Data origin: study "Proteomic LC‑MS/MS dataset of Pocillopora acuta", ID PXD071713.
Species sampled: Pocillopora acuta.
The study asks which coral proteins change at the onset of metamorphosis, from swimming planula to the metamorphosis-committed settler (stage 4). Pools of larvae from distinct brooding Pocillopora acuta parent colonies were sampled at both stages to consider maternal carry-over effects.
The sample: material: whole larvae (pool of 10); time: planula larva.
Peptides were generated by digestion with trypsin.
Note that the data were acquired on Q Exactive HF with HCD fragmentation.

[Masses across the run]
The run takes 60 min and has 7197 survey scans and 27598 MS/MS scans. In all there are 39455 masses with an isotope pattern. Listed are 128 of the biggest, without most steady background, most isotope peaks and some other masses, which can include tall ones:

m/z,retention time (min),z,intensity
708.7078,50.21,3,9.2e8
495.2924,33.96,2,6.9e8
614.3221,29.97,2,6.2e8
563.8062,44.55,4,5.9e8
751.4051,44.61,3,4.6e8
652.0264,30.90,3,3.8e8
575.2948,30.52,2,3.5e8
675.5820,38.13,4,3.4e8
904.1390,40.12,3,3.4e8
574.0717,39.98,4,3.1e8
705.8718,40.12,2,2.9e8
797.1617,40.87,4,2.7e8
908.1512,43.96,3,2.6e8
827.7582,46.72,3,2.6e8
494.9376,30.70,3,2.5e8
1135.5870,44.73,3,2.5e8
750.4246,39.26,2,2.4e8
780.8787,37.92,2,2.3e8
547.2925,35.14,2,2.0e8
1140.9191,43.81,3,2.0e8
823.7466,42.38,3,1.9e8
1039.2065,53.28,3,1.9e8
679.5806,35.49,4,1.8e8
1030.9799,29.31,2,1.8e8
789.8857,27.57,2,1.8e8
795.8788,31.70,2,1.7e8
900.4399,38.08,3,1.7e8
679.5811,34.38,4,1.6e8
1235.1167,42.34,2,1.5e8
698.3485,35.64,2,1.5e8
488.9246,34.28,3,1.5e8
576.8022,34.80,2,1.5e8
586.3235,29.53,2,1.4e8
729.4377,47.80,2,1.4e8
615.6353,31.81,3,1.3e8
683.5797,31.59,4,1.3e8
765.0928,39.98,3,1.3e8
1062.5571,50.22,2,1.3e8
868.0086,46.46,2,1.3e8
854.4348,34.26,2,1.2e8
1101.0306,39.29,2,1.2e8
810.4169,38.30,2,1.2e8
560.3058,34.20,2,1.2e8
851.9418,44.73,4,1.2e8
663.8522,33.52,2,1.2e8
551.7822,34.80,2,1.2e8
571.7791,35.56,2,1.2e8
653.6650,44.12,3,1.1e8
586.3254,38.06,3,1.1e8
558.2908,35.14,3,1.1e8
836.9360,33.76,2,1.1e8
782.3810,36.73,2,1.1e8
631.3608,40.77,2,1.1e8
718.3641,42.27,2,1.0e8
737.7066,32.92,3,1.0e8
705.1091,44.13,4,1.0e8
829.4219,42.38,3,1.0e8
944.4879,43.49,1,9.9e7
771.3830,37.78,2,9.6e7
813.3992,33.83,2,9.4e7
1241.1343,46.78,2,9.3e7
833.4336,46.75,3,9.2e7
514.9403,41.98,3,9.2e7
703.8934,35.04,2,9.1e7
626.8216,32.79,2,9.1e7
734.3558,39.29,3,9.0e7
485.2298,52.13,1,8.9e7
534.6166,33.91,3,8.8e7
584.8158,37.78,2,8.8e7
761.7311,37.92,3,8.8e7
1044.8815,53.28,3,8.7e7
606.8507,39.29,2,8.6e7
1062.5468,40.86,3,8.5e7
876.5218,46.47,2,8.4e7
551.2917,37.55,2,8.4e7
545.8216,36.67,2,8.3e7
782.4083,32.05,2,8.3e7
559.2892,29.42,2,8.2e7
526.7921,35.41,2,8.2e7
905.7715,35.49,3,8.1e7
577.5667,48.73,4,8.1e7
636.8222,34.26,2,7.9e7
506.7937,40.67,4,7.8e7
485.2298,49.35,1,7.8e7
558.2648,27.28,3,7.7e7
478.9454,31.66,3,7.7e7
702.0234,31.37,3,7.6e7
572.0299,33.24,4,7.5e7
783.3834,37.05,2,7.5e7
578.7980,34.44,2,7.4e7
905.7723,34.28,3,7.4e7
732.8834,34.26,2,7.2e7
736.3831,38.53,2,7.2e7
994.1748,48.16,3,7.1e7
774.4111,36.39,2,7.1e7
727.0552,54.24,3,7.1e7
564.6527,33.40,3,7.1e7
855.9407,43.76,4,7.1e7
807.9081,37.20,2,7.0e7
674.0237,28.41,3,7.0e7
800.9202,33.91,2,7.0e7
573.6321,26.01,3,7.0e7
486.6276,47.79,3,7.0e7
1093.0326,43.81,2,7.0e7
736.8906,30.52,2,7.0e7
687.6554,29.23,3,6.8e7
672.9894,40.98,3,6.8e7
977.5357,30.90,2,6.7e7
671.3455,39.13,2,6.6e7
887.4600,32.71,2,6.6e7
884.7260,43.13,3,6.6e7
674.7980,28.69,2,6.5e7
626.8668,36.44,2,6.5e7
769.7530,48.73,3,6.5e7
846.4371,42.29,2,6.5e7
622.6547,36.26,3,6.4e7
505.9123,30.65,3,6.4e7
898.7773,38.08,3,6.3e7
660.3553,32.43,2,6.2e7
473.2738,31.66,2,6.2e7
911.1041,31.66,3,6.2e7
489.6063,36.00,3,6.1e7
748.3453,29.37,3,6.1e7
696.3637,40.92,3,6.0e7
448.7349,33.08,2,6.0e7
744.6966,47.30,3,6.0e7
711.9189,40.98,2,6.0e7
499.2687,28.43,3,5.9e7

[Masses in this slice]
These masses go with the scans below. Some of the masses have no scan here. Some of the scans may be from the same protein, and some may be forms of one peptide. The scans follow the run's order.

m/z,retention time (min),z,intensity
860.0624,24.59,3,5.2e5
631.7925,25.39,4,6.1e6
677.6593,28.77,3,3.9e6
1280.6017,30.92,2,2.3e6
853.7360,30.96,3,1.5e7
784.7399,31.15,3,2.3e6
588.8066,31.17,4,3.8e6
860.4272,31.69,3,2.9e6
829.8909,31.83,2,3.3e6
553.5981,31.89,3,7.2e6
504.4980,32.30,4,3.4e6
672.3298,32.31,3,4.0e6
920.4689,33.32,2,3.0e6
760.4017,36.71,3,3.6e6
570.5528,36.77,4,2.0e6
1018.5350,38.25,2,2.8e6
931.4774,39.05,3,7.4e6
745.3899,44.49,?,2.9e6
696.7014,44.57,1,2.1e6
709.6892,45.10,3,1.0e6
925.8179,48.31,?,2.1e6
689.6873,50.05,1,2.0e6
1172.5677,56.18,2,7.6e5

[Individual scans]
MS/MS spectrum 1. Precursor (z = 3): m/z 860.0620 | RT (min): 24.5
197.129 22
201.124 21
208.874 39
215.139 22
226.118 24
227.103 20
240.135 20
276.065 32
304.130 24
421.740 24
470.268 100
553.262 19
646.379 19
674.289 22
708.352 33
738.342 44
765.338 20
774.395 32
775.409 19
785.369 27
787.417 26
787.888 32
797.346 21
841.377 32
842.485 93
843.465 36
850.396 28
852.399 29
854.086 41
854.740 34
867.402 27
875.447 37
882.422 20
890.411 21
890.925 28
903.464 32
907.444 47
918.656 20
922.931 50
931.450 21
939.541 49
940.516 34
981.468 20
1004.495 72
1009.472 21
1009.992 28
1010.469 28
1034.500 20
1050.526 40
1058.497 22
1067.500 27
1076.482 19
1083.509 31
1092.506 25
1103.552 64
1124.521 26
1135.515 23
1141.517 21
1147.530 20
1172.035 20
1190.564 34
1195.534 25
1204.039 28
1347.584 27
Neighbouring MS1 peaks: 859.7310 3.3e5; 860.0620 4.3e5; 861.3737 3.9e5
Labelled peaks:
646.379 y(5)
903.464 y(8)
1050.526 y(9)
867.402 y(15)++
931.450 y(16)++
1009.472 y(18)++
1204.039 y(21)++
785.369 y(14)-NH3++
922.931 y(16)-NH3++
1195.534 y(21)-NH3++
Hits:
* AVC[Carbamidomethyl]DNGVQM[Oxidation]IDNGHFAADEIKEK via the M+1 peak: 55%
* AVC[Carbamidomethyl]DN[Deamidated]GVQM[Oxidation]IDNGHFAADEIKEK: 10%
The 1 Da shift has two readings: isotope or deamidation.

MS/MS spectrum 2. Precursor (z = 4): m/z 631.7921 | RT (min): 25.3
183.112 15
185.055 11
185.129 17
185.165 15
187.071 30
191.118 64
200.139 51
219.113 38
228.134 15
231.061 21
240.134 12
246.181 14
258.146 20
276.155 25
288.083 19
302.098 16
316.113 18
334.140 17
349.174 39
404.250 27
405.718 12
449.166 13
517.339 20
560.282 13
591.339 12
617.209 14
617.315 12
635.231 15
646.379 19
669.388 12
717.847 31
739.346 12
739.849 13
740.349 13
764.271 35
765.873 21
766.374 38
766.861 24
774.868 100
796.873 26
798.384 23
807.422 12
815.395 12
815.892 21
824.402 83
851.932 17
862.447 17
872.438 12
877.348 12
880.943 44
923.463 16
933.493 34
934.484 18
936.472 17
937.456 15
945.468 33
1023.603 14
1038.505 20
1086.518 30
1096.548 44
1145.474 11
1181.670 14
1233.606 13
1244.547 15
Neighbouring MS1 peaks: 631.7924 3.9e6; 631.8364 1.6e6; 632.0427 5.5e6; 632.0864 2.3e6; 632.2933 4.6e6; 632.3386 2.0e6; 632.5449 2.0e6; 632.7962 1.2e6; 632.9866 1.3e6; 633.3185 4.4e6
Labelled peaks:
276.155 y(2)
404.250 y(3)
517.339 y(4)
646.379 y(5)
862.447 y(7)
933.493 y(8)
1096.548 y(9)
1233.606 y(10)
617.315 y(10)++
717.847 y(12)++
774.868 y(13)++
824.402 y(14)++
880.943 y(15)++
945.468 y(16)++
1038.505 y(18)++
219.113 b(2)
334.140 b(3)
449.166 b(4)
635.231 b(6)
764.271 b(7)
877.348 b(8)
258.146 y(2)-H2O
765.873 y(13)-H2O++
815.395 y(14)-H2O++
815.892 y(14)-NH3++
872.438 y(15)-NH3++
936.472 y(16)-H2O++
191.118 a(2)
187.071 int. AD
231.061 int. DD
288.083 int. DDG
302.098 int. ADD
316.113 int. GEE
766.374 y(13)-H2O++ isotope
Hits:
* FADDGEELVNSNHYATDEIKEK: 99%

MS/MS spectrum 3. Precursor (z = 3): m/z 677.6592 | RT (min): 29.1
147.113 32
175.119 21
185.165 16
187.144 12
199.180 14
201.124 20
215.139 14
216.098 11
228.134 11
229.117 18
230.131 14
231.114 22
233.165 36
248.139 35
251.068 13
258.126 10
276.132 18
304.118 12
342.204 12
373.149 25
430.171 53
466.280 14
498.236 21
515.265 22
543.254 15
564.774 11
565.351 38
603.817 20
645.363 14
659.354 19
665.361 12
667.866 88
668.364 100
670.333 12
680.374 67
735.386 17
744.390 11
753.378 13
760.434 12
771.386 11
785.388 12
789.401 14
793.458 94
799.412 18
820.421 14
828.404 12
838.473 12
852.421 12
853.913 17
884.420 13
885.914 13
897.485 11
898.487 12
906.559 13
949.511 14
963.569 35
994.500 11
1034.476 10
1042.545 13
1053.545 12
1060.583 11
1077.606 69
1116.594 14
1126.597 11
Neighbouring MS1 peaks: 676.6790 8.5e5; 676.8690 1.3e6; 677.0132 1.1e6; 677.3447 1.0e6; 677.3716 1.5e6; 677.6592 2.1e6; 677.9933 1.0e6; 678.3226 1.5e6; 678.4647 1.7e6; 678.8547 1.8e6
Labelled peaks:
147.113 y(1)
884.420 y(7)
885.914 y(14)++
1034.476 b(8)
820.421 y(7)-CH4SO
853.913 y(14)-CH4SO++
233.165 a(2)
Hits:
* FISDYRDHISFINEM[Oxidation]K: 90%

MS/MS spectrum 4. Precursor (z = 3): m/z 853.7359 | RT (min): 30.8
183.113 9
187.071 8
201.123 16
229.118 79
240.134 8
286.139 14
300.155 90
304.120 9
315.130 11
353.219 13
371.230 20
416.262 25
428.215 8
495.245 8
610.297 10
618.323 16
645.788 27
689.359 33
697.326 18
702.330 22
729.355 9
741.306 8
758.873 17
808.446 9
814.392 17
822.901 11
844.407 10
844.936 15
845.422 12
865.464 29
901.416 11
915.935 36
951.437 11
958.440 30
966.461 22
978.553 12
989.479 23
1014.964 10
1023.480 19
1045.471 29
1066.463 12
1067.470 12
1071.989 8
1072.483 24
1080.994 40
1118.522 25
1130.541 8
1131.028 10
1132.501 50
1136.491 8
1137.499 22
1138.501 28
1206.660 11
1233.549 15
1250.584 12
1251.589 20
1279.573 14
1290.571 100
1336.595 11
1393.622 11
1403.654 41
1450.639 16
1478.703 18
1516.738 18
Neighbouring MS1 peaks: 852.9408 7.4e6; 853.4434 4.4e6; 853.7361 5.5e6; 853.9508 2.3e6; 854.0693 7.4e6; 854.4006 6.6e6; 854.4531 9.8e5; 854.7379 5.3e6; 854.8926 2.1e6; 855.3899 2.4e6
Labelled peaks:
416.262 y(3)
618.323 y(5)
689.359 y(6)
989.479 y(8)
495.245 y(8)++
1118.522 y(9)
1233.549 y(10)
1290.571 y(11)
645.788 y(11)++
1403.654 y(12)
702.330 y(12)++
1516.738 y(13)
758.873 y(13)++
822.901 y(14)++
915.935 y(16)++
966.461 y(17)++
1023.480 y(18)++
1080.994 y(19)++
229.118 b(2)
300.155 b(3)
1014.964 b(19)++
1072.483 b(20)++
814.392 y(14)-NH3++
1071.989 y(19)-H2O++
201.123 a(2)
187.071 int. DA
286.139 int. DAV
315.130 int. GEQ
428.215 int. GEQL
Hits:
* LDAVDNTGEQLIGDEHYASDQIR: 99%
Looks chimeric with: GSLGGGFSSGGFSGGSFSR [z=2] - y(6) 610.297, y(7) 697.326, y(9) 901.416, y(10) 958.440, y(11) 1045.471, y(12) 1132.501, y(13) 1279.573, y(14) 1336.595, y(15) 1393.622, y(16) 1450.639

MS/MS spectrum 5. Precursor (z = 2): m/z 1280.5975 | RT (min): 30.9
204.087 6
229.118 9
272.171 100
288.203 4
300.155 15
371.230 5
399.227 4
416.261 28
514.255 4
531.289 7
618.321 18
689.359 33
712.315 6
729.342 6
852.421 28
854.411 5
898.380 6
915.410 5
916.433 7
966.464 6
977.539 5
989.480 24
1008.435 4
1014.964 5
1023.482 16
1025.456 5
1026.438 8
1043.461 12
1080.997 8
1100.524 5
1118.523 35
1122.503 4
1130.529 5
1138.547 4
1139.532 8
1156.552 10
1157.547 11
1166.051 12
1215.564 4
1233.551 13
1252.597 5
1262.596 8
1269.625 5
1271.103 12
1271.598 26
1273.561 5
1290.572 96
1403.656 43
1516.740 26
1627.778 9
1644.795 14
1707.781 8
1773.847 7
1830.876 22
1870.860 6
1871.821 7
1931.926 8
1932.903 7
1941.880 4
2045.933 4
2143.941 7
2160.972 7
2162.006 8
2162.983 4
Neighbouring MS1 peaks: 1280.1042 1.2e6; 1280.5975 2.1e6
Labelled peaks:
288.203 y(2)
416.261 y(3)
531.289 y(4)
618.321 y(5)
689.359 y(6)
852.421 y(7)
989.480 y(8)
1118.523 y(9)
1233.551 y(10)
1290.572 y(11)
1403.656 y(12)
1516.740 y(13)
1644.795 y(14)
1773.847 y(15)
1830.876 y(16)
1931.926 y(17)
966.464 y(17)++
2045.933 y(18)
1023.482 y(18)++
2160.972 y(19)
1080.997 y(19)++
1130.529 y(20)++
1166.051 y(21)++
229.118 b(2)
300.155 b(3)
399.227 b(4)
514.255 b(5)
729.342 b(7)
915.410 b(9)
1043.461 b(10)
1156.552 b(11)
1269.625 b(12)
1707.781 b(16)
1870.860 b(17)
1941.880 b(18)
1014.964 b(19)++
2143.941 b(20)
1100.524 y(9)-H2O
1273.561 y(11)-NH3
1627.778 y(14)-NH3
1157.547 y(21)-NH3++
712.315 b(7)-NH3
898.380 b(9)-NH3
1025.456 b(10)-H2O
1026.438 b(10)-NH3
1138.547 b(11)-H2O
1139.532 b(11)-NH3
1252.597 b(12)-NH3
371.230 a(4)
1271.103 p-H2O++
1271.598 p-NH3++
Hits:
* LDAVDNTGEQLIGDEHYASDQIR via the M+1 peak: 99%

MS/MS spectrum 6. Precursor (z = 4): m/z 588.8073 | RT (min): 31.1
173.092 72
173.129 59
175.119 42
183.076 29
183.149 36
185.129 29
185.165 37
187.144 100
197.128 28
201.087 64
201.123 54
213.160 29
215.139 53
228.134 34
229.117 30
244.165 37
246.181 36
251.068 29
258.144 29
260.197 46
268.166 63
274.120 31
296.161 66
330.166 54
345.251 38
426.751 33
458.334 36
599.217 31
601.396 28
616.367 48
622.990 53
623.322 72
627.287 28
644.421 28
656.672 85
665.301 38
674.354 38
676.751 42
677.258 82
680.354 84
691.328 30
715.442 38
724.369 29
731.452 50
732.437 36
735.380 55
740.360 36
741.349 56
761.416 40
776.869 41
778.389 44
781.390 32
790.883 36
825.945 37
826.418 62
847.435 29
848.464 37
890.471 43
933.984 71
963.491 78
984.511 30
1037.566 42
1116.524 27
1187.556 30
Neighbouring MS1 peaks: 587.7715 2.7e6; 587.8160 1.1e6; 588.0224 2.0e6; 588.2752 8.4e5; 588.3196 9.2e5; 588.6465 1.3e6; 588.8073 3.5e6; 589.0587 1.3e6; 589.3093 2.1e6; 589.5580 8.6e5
Labelled peaks:
244.165 y(4)++
616.367 y(5)
715.442 y(6)
426.751 y(7)++
761.416 y(13)++
825.945 y(14)++
890.471 y(15)++
933.984 y(16)++
622.990 y(16)+++
984.511 y(17)++
656.672 y(17)+++
680.354 y(18)+++
201.087 b(2)
258.144 y(2)-NH3
183.076 b(2)-H2O
296.161 b(3)-H2O
173.092 a(2)
623.322 y(16)+++ isotope
Hits:
* EAIATSEEVGRDLEHVEVLQK: 99%

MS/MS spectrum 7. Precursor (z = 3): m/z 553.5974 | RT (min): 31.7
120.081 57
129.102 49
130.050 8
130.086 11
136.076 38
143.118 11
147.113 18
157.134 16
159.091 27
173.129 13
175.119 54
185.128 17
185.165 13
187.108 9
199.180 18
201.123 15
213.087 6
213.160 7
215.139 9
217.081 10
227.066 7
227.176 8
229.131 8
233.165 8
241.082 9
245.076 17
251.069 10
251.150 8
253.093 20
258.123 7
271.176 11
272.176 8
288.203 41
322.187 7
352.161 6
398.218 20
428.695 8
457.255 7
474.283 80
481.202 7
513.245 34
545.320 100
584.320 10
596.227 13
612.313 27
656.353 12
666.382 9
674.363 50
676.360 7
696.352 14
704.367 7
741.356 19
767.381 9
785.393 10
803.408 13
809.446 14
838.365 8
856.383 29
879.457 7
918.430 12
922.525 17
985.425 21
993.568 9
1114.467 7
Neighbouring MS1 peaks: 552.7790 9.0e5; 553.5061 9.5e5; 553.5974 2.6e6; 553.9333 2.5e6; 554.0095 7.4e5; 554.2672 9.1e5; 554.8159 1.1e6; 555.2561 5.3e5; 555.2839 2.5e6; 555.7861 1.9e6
Labelled peaks:
175.119 y(1)
288.203 y(2)
474.283 y(3)
545.320 y(4)
674.363 y(5)
803.408 y(6)
918.430 y(7)
398.218 b(3)
513.245 b(4)
612.313 b(5)
741.356 b(6)
856.383 b(7)
428.695 b(7)++
985.425 b(8)
1114.467 b(9)
271.176 y(2)-NH3
457.255 y(3)-NH3
229.131 y(3)-NH3++
656.353 y(5)-H2O
785.393 y(6)-H2O
838.365 b(7)-H2O
233.165 a(2)
584.320 a(5)
217.081 int. ED-CO
227.066 int. ED-H2O
245.076 int. ED
251.150 int. LH
253.093 int. HD
258.123 int. AW
352.161 int. HDV
481.202 int. HDVE
120.081 F immonium
159.091 W immonium
Hits:
* FLHDVEDEEAWIR: 99%

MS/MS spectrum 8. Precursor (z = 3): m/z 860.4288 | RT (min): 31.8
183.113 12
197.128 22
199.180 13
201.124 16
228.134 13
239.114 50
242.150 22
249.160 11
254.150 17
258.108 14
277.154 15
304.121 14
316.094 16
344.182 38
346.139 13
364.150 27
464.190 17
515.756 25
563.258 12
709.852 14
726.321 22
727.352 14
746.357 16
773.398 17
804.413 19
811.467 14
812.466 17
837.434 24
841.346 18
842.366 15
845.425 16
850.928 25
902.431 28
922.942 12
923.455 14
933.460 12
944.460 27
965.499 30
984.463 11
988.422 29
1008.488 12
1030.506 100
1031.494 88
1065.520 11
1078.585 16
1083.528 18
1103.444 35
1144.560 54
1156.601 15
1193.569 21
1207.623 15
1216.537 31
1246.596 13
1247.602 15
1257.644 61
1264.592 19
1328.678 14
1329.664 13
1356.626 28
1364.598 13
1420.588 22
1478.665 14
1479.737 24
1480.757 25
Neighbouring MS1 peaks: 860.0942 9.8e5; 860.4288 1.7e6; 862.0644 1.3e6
Labelled peaks:
804.413 y(8)
933.460 y(9)
1030.506 y(10)
515.756 y(10)++
1193.569 y(11)
1264.592 y(12)
201.124 b(2)
944.460 b(10)
1246.596 y(12)-H2O
183.113 b(2)-H2O
254.150 b(3)-H2O
727.352 b(8)-H2O
242.150 int. ALG
346.139 int. EAY-H2O
364.150 int. EAY
1247.602 y(12)-H2O isotope
Hits:
* VTALGSESAQLQEAYPESADEIAAK via the M+1 peak: 90%

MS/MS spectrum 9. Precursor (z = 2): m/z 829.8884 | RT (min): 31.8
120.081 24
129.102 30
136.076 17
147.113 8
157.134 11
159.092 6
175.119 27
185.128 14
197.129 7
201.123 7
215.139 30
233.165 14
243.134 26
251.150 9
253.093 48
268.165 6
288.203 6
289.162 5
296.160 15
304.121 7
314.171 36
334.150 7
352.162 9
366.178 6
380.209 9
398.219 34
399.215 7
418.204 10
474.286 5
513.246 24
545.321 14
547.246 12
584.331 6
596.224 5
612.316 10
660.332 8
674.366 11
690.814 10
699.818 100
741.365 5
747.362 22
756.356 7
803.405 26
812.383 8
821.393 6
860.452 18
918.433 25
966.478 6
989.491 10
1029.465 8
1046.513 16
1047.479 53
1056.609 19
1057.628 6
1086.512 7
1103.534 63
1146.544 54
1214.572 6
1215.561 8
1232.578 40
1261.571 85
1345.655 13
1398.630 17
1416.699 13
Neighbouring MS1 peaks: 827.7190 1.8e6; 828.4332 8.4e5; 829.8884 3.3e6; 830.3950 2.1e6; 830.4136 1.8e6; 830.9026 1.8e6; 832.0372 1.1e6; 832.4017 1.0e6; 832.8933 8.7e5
Same neutral mass as scan 7, at another charge and at about the same time. The peaks in common include scan 7's b(5), y(1), y(2), y(3), y(4), y(5), y(6) and y(7).
Labelled peaks:
175.119 y(1)
288.203 y(2)
474.286 y(3)
545.321 y(4)
674.366 y(5)
803.405 y(6)
918.433 y(7)
1047.479 y(8)
1146.544 y(9)
1261.571 y(10)
1398.630 y(11)
699.818 y(11)++
756.356 y(12)++
398.219 b(3)
513.246 b(4)
612.316 b(5)
1029.465 y(8)-H2O
690.814 y(11)-H2O++
747.362 y(12)-H2O++
380.209 b(3)-H2O
233.165 a(2)
251.150 int. LH
253.093 int. HD
352.162 int. HDV
366.178 int. LHD
120.081 F immonium
159.092 W immonium
Hits:
* FLHDVEDEEAWIR: 90%

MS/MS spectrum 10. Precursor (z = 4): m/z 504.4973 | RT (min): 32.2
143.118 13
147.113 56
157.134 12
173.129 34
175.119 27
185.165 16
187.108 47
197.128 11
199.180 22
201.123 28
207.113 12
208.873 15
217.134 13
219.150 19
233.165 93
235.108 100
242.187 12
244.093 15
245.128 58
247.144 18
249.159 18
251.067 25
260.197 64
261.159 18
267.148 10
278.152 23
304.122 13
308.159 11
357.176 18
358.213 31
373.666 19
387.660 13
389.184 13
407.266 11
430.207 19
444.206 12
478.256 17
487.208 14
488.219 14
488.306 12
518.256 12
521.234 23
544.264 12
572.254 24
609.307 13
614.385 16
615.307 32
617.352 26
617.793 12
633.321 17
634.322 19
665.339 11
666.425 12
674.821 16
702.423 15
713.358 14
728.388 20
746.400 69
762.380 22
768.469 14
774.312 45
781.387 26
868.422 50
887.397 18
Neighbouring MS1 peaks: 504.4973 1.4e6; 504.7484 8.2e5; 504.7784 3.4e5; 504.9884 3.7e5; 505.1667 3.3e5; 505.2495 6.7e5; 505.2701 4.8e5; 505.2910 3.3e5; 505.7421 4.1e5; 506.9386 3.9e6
Labelled peaks:
147.113 y(1)
278.152 y(2)
521.234 y(4)
634.322 y(5)
781.387 y(6)
868.422 y(7)
518.256 y(12)+++
261.159 b(2)
617.793 b(10)++
389.184 y(3)-H2O
233.165 a(2)
357.176 int. INE
488.219 int. INEM
572.254 int. YRDH
Hits:
* FISDYRDHISFINEMK: 99%

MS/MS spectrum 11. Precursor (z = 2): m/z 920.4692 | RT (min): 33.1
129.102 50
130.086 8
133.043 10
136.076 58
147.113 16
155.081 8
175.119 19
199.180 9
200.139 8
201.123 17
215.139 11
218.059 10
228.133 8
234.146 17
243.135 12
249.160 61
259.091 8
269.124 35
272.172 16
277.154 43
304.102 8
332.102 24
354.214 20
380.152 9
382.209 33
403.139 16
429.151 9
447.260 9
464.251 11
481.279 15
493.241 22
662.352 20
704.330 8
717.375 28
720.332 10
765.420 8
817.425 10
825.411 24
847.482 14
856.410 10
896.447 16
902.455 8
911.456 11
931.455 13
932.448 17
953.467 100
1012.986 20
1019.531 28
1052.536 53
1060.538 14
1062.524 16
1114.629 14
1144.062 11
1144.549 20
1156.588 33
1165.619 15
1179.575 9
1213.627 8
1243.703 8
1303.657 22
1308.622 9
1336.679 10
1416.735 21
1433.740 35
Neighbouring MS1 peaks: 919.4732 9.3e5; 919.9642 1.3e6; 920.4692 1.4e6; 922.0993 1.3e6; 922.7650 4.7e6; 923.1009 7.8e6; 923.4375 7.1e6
Labelled peaks:
175.119 y(1)
704.330 y(6)
817.425 y(7)
932.448 y(8)
1060.538 y(9)
856.410 y(14)++
1156.588 y(10)-NH3
1303.657 y(11)-NH3
911.456 p-H2O++
Hits:
* KFEDFLKDIQANESR: 90%
Looks chimeric with: YLEPGNLVGAYSQNVSK [z=2] - y(1) 147.113, y(2) 234.146, b(2) 277.154, y(4) 447.260, y(6) 662.352, y(7) 825.411, y(8) 896.447, y(9) 953.467, y(10) 1052.536, y(11) 1165.619, y(13) 1336.679, y(14) 1433.740

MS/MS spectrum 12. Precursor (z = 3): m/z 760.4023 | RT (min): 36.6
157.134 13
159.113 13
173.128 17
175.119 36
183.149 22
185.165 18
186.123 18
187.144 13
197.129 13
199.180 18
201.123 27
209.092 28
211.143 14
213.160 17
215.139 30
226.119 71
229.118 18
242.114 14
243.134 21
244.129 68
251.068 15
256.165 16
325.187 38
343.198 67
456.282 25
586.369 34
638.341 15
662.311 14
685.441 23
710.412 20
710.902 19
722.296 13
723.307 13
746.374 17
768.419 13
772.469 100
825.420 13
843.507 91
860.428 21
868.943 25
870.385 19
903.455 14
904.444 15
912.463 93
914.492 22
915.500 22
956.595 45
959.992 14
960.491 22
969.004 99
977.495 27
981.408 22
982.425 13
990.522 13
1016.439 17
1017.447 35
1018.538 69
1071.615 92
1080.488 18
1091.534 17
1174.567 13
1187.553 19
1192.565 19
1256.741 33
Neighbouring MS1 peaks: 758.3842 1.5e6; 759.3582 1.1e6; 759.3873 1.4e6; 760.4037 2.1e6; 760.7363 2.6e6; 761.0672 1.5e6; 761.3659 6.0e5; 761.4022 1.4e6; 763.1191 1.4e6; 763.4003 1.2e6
Labelled peaks:
175.119 y(1)
586.369 y(5)
685.441 y(6)
772.469 y(7)
843.507 y(8)
956.595 y(9)
1071.615 y(10)
1256.741 y(12)
710.412 y(13)++
825.420 y(15)++
868.943 y(16)++
912.463 y(17)++
969.004 y(18)++
1018.538 y(19)++
244.129 b(2)
343.198 b(3)
456.282 b(4)
1080.488 b(10)
662.311 b(12)++
904.444 b(17)++
860.428 y(16)-NH3++
903.455 y(17)-H2O++
959.992 y(18)-H2O++
960.491 y(18)-NH3++
226.119 b(2)-H2O
325.187 b(3)-H2O
173.128 int. LS-CO
185.165 int. VL-CO
186.123 int. GK
201.123 int. LS
213.160 int. VL
229.118 int. DL
Hits:
* DKVLSSDDYGKDLASVNALLR: 99%

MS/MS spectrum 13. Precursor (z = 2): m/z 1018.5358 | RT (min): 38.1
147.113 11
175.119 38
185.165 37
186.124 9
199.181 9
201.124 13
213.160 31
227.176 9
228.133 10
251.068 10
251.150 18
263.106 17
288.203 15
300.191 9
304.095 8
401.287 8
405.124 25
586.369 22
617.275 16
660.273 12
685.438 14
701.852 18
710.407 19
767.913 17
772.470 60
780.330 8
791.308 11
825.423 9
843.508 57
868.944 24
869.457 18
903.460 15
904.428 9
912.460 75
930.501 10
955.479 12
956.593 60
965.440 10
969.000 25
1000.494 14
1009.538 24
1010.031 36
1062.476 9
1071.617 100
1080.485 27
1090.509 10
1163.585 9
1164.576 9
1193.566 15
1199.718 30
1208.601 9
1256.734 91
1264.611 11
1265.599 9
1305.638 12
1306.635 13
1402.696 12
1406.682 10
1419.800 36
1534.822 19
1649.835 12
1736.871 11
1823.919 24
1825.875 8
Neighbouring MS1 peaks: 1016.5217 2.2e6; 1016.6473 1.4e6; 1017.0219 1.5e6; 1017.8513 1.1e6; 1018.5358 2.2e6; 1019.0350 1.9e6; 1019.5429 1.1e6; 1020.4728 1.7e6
Relative to scan 12, the neutral mass is about 243.13 Da lighter. Shared peaks include scan 12's y(9), y(10), y(12), y(13)++, y(15)++, y(16)++, y(17)++ and y(18)++. Shifted by that mass: scan 12's b(4) to 213.160 (b(2) here).
Labelled peaks:
175.119 y(1)
288.203 y(2)
401.287 y(3)
586.369 y(5)
685.438 y(6)
772.470 y(7)
843.508 y(8)
956.593 y(9)
1071.617 y(10)
1199.718 y(11)
1256.734 y(12)
1419.800 y(13)
710.407 y(13)++
1534.822 y(14)
767.913 y(14)++
1649.835 y(15)
825.423 y(15)++
1736.871 y(16)
868.944 y(16)++
1823.919 y(17)
912.460 y(17)++
969.000 y(18)++
213.160 b(2)
300.191 b(3)
617.275 b(6)
780.330 b(7)
965.440 b(9)
1080.485 b(10)
1193.566 b(11)
1264.611 b(12)
903.460 y(17)-H2O++
1062.476 b(10)-H2O
185.165 a(2)
1009.538 p-H2O++
1010.031 p-NH3++
186.124 int. GK
199.181 int. LL-CO
201.124 int. LS
227.176 int. LL
405.124 int. SSDD
Hits:
* VLSSDDYGKDLASVNALLR: 99%

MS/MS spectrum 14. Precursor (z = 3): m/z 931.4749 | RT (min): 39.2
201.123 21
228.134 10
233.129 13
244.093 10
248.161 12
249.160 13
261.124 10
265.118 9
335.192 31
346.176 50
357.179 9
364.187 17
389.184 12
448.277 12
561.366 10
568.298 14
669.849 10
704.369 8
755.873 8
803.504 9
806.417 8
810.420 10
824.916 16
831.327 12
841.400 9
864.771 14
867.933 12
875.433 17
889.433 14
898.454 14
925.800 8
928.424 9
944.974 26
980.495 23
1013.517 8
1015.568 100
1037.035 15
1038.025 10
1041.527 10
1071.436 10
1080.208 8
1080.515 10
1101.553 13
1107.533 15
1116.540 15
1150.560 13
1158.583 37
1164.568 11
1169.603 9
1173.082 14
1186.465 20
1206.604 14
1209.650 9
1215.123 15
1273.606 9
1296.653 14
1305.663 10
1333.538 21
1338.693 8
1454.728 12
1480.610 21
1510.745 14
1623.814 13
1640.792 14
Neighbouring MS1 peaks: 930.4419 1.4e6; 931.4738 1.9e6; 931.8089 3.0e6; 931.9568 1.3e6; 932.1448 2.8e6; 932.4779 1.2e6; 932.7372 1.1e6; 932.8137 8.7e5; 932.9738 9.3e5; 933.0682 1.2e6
Labelled peaks:
248.161 y(2)
335.192 y(3)
448.277 y(4)
561.366 y(5)
1015.568 y(9)
1209.650 y(11)
1338.693 y(12)
669.849 y(12)++
1510.745 y(14)
755.873 y(14)++
1623.814 y(15)
944.974 y(17)++
980.495 y(18)++
1037.035 y(19)++
1101.553 y(20)++
1158.583 y(21)++
1215.123 y(22)++
810.420 y(22)+++
1296.653 y(23)++
864.771 y(23)+++
898.454 y(24)+++
201.123 b(2)
364.187 b(3)
1041.527 b(9)
1169.603 b(10)
1454.728 b(13)
1640.792 b(15)
889.433 b(16)++
1116.540 b(20)++
1173.082 b(21)++
568.298 y(10)-NH3++
867.933 y(16)-NH3++
1206.604 y(22)-NH3++
346.176 b(3)-H2O
1107.533 b(20)-H2O++
1164.568 b(21)-NH3++
925.800 p-NH3+++
228.134 int. IN
244.093 int. NE
265.118 int. TY
357.179 int. INE
Hits:
* VTYINELAHQLGDEGHPDIELISTK: 99%

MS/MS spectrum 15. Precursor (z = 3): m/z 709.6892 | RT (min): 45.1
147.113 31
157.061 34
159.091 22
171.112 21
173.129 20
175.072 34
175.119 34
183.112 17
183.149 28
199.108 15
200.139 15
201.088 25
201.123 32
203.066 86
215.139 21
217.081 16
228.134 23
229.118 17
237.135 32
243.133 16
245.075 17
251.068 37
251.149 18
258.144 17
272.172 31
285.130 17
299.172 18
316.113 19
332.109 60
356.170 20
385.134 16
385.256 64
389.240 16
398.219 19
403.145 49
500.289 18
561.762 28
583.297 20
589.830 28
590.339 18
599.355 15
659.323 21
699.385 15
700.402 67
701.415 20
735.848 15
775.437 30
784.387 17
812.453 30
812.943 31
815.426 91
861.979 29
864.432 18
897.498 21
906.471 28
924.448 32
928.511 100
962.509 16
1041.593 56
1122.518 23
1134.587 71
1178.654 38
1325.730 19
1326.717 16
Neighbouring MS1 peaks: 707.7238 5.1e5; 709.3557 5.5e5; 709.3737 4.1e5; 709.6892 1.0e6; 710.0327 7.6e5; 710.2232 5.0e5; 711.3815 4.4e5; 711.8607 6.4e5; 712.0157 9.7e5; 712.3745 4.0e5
Labelled peaks:
147.113 y(1)
389.240 y(3)
775.437 y(6)
906.471 y(7)
1134.587 y(9)
237.135 b(2)
864.432 b(7)
1122.518 b(9)
561.762 b(9)++
258.144 y(2)-H2O
159.091 W immonium
Hits:
* VHFLHETEEVMSWILEK: 99%

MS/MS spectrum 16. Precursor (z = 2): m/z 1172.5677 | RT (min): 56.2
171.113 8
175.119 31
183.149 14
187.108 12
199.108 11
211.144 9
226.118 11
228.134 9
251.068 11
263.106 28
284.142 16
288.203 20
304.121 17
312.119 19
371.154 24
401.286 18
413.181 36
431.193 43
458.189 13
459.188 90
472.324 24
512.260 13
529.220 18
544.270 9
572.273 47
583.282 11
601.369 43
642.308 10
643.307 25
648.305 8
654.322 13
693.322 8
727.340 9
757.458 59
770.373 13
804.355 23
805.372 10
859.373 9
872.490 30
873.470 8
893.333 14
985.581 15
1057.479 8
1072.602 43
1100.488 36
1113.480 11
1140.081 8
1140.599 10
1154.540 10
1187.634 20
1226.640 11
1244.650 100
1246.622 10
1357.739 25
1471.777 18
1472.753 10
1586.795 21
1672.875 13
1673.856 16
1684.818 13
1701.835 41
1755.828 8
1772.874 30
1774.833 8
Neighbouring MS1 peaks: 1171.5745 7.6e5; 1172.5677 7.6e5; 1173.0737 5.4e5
Labelled peaks:
175.119 y(1)
288.203 y(2)
401.286 y(3)
472.324 y(4)
601.369 y(5)
757.458 y(7)
872.490 y(8)
985.581 y(9)
1072.602 y(10)
1187.634 y(11)
1244.650 y(12)
1357.739 y(13)
1471.777 y(14)
1586.795 y(15)
1701.835 y(16)
1772.874 y(17)
312.119 b(3)
459.188 b(4)
572.273 b(5)
643.307 b(6)
1100.488 b(10)
1226.640 y(12)-H2O
1684.818 y(16)-NH3
1755.828 y(17)-NH3
431.193 a(4)
171.113 int. LG
228.134 int. NL
458.189 int. DDNL
Hits:
* [Gln->pyro-Glu]-QEAFLADDNLGDSLDGVEALIR: 99%

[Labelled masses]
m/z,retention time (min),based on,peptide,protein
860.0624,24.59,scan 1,AVC[Carbamidomethyl]DNGVQM[Oxidation]IDNGHFAADEIKEK via the M+1 peak (uncertain),"Spectrin alpha chain (A0AAU9XBG0), if the peptide is right"
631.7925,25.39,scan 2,FADDGEELVNSNHYATDEIKEK,Spectrin alpha chain (A0AAU9XBG0)
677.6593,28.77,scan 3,FISDYRDHISFINEM[Oxidation]K,Spectrin alpha chain (A0AAU9XBG0)
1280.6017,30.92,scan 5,LDAVDNTGEQLIGDEHYASDQIR via the M+1 peak,Spectrin alpha chain (A0AAU9XBG0)
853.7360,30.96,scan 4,LDAVDNTGEQLIGDEHYASDQIR,Spectrin alpha chain (A0AAU9XBG0)
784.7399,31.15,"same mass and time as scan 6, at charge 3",EAIATSEEVGRDLEHVEVLQK,Spectrin alpha chain (A0AAU9XBG0)
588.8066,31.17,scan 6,EAIATSEEVGRDLEHVEVLQK,Spectrin alpha chain (A0AAU9XBG0)
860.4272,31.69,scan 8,VTALGSESAQLQEAYPESADEIAAK via the M+1 peak,Spectrin alpha chain (A0AAU9XBG0)
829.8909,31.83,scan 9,FLHDVEDEEAWIR,Spectrin alpha chain (A0AAU9XBG0)
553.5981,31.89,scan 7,FLHDVEDEEAWIR,Spectrin alpha chain (A0AAU9XBG0)
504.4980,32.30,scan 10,FISDYRDHISFINEMK,Spectrin alpha chain (A0AAU9XBG0)
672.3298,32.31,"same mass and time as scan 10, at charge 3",FISDYRDHISFINEMK,Spectrin alpha chain (A0AAU9XBG0)
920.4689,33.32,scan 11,KFEDFLKDIQANESR,Spectrin alpha chain (A0AAU9XBG0)
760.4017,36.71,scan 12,DKVLSSDDYGKDLASVNALLR,Spectrin alpha chain (A0AAU9XBG0)
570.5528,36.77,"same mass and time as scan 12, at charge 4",DKVLSSDDYGKDLASVNALLR,Spectrin alpha chain (A0AAU9XBG0)
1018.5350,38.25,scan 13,VLSSDDYGKDLASVNALLR,Spectrin alpha chain (A0AAU9XBG0)
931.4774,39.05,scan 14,VTYINELAHQLGDEGHPDIELISTK,Spectrin alpha chain (A0AAU9XBG0)
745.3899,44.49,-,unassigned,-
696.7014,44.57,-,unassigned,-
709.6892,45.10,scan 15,VHFLHETEEVMSWILEK,Spectrin alpha chain (A0AAU9XBG0)
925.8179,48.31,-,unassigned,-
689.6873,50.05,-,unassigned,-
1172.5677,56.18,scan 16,[Gln->pyro-Glu]-QEAFLADDNLGDSLDGVEALIR,Spectrin alpha chain (A0AAU9XBG0)

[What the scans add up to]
- Scans 2, 3, 4, 5, 6, 7, 8, 9, 10, 11, 12, 13, 14, 15 and 16: 12 peptides of Spectrin alpha chain (PMEA_00020439, A0AAU9XBG0, Pocillopora meandrina). These scans cover residues 155-232, 278-298, 314-338, 369-384, 423-444, 489-510, 631-653 and 792-804 of its 2415 residues. Scan 1 may belong here too.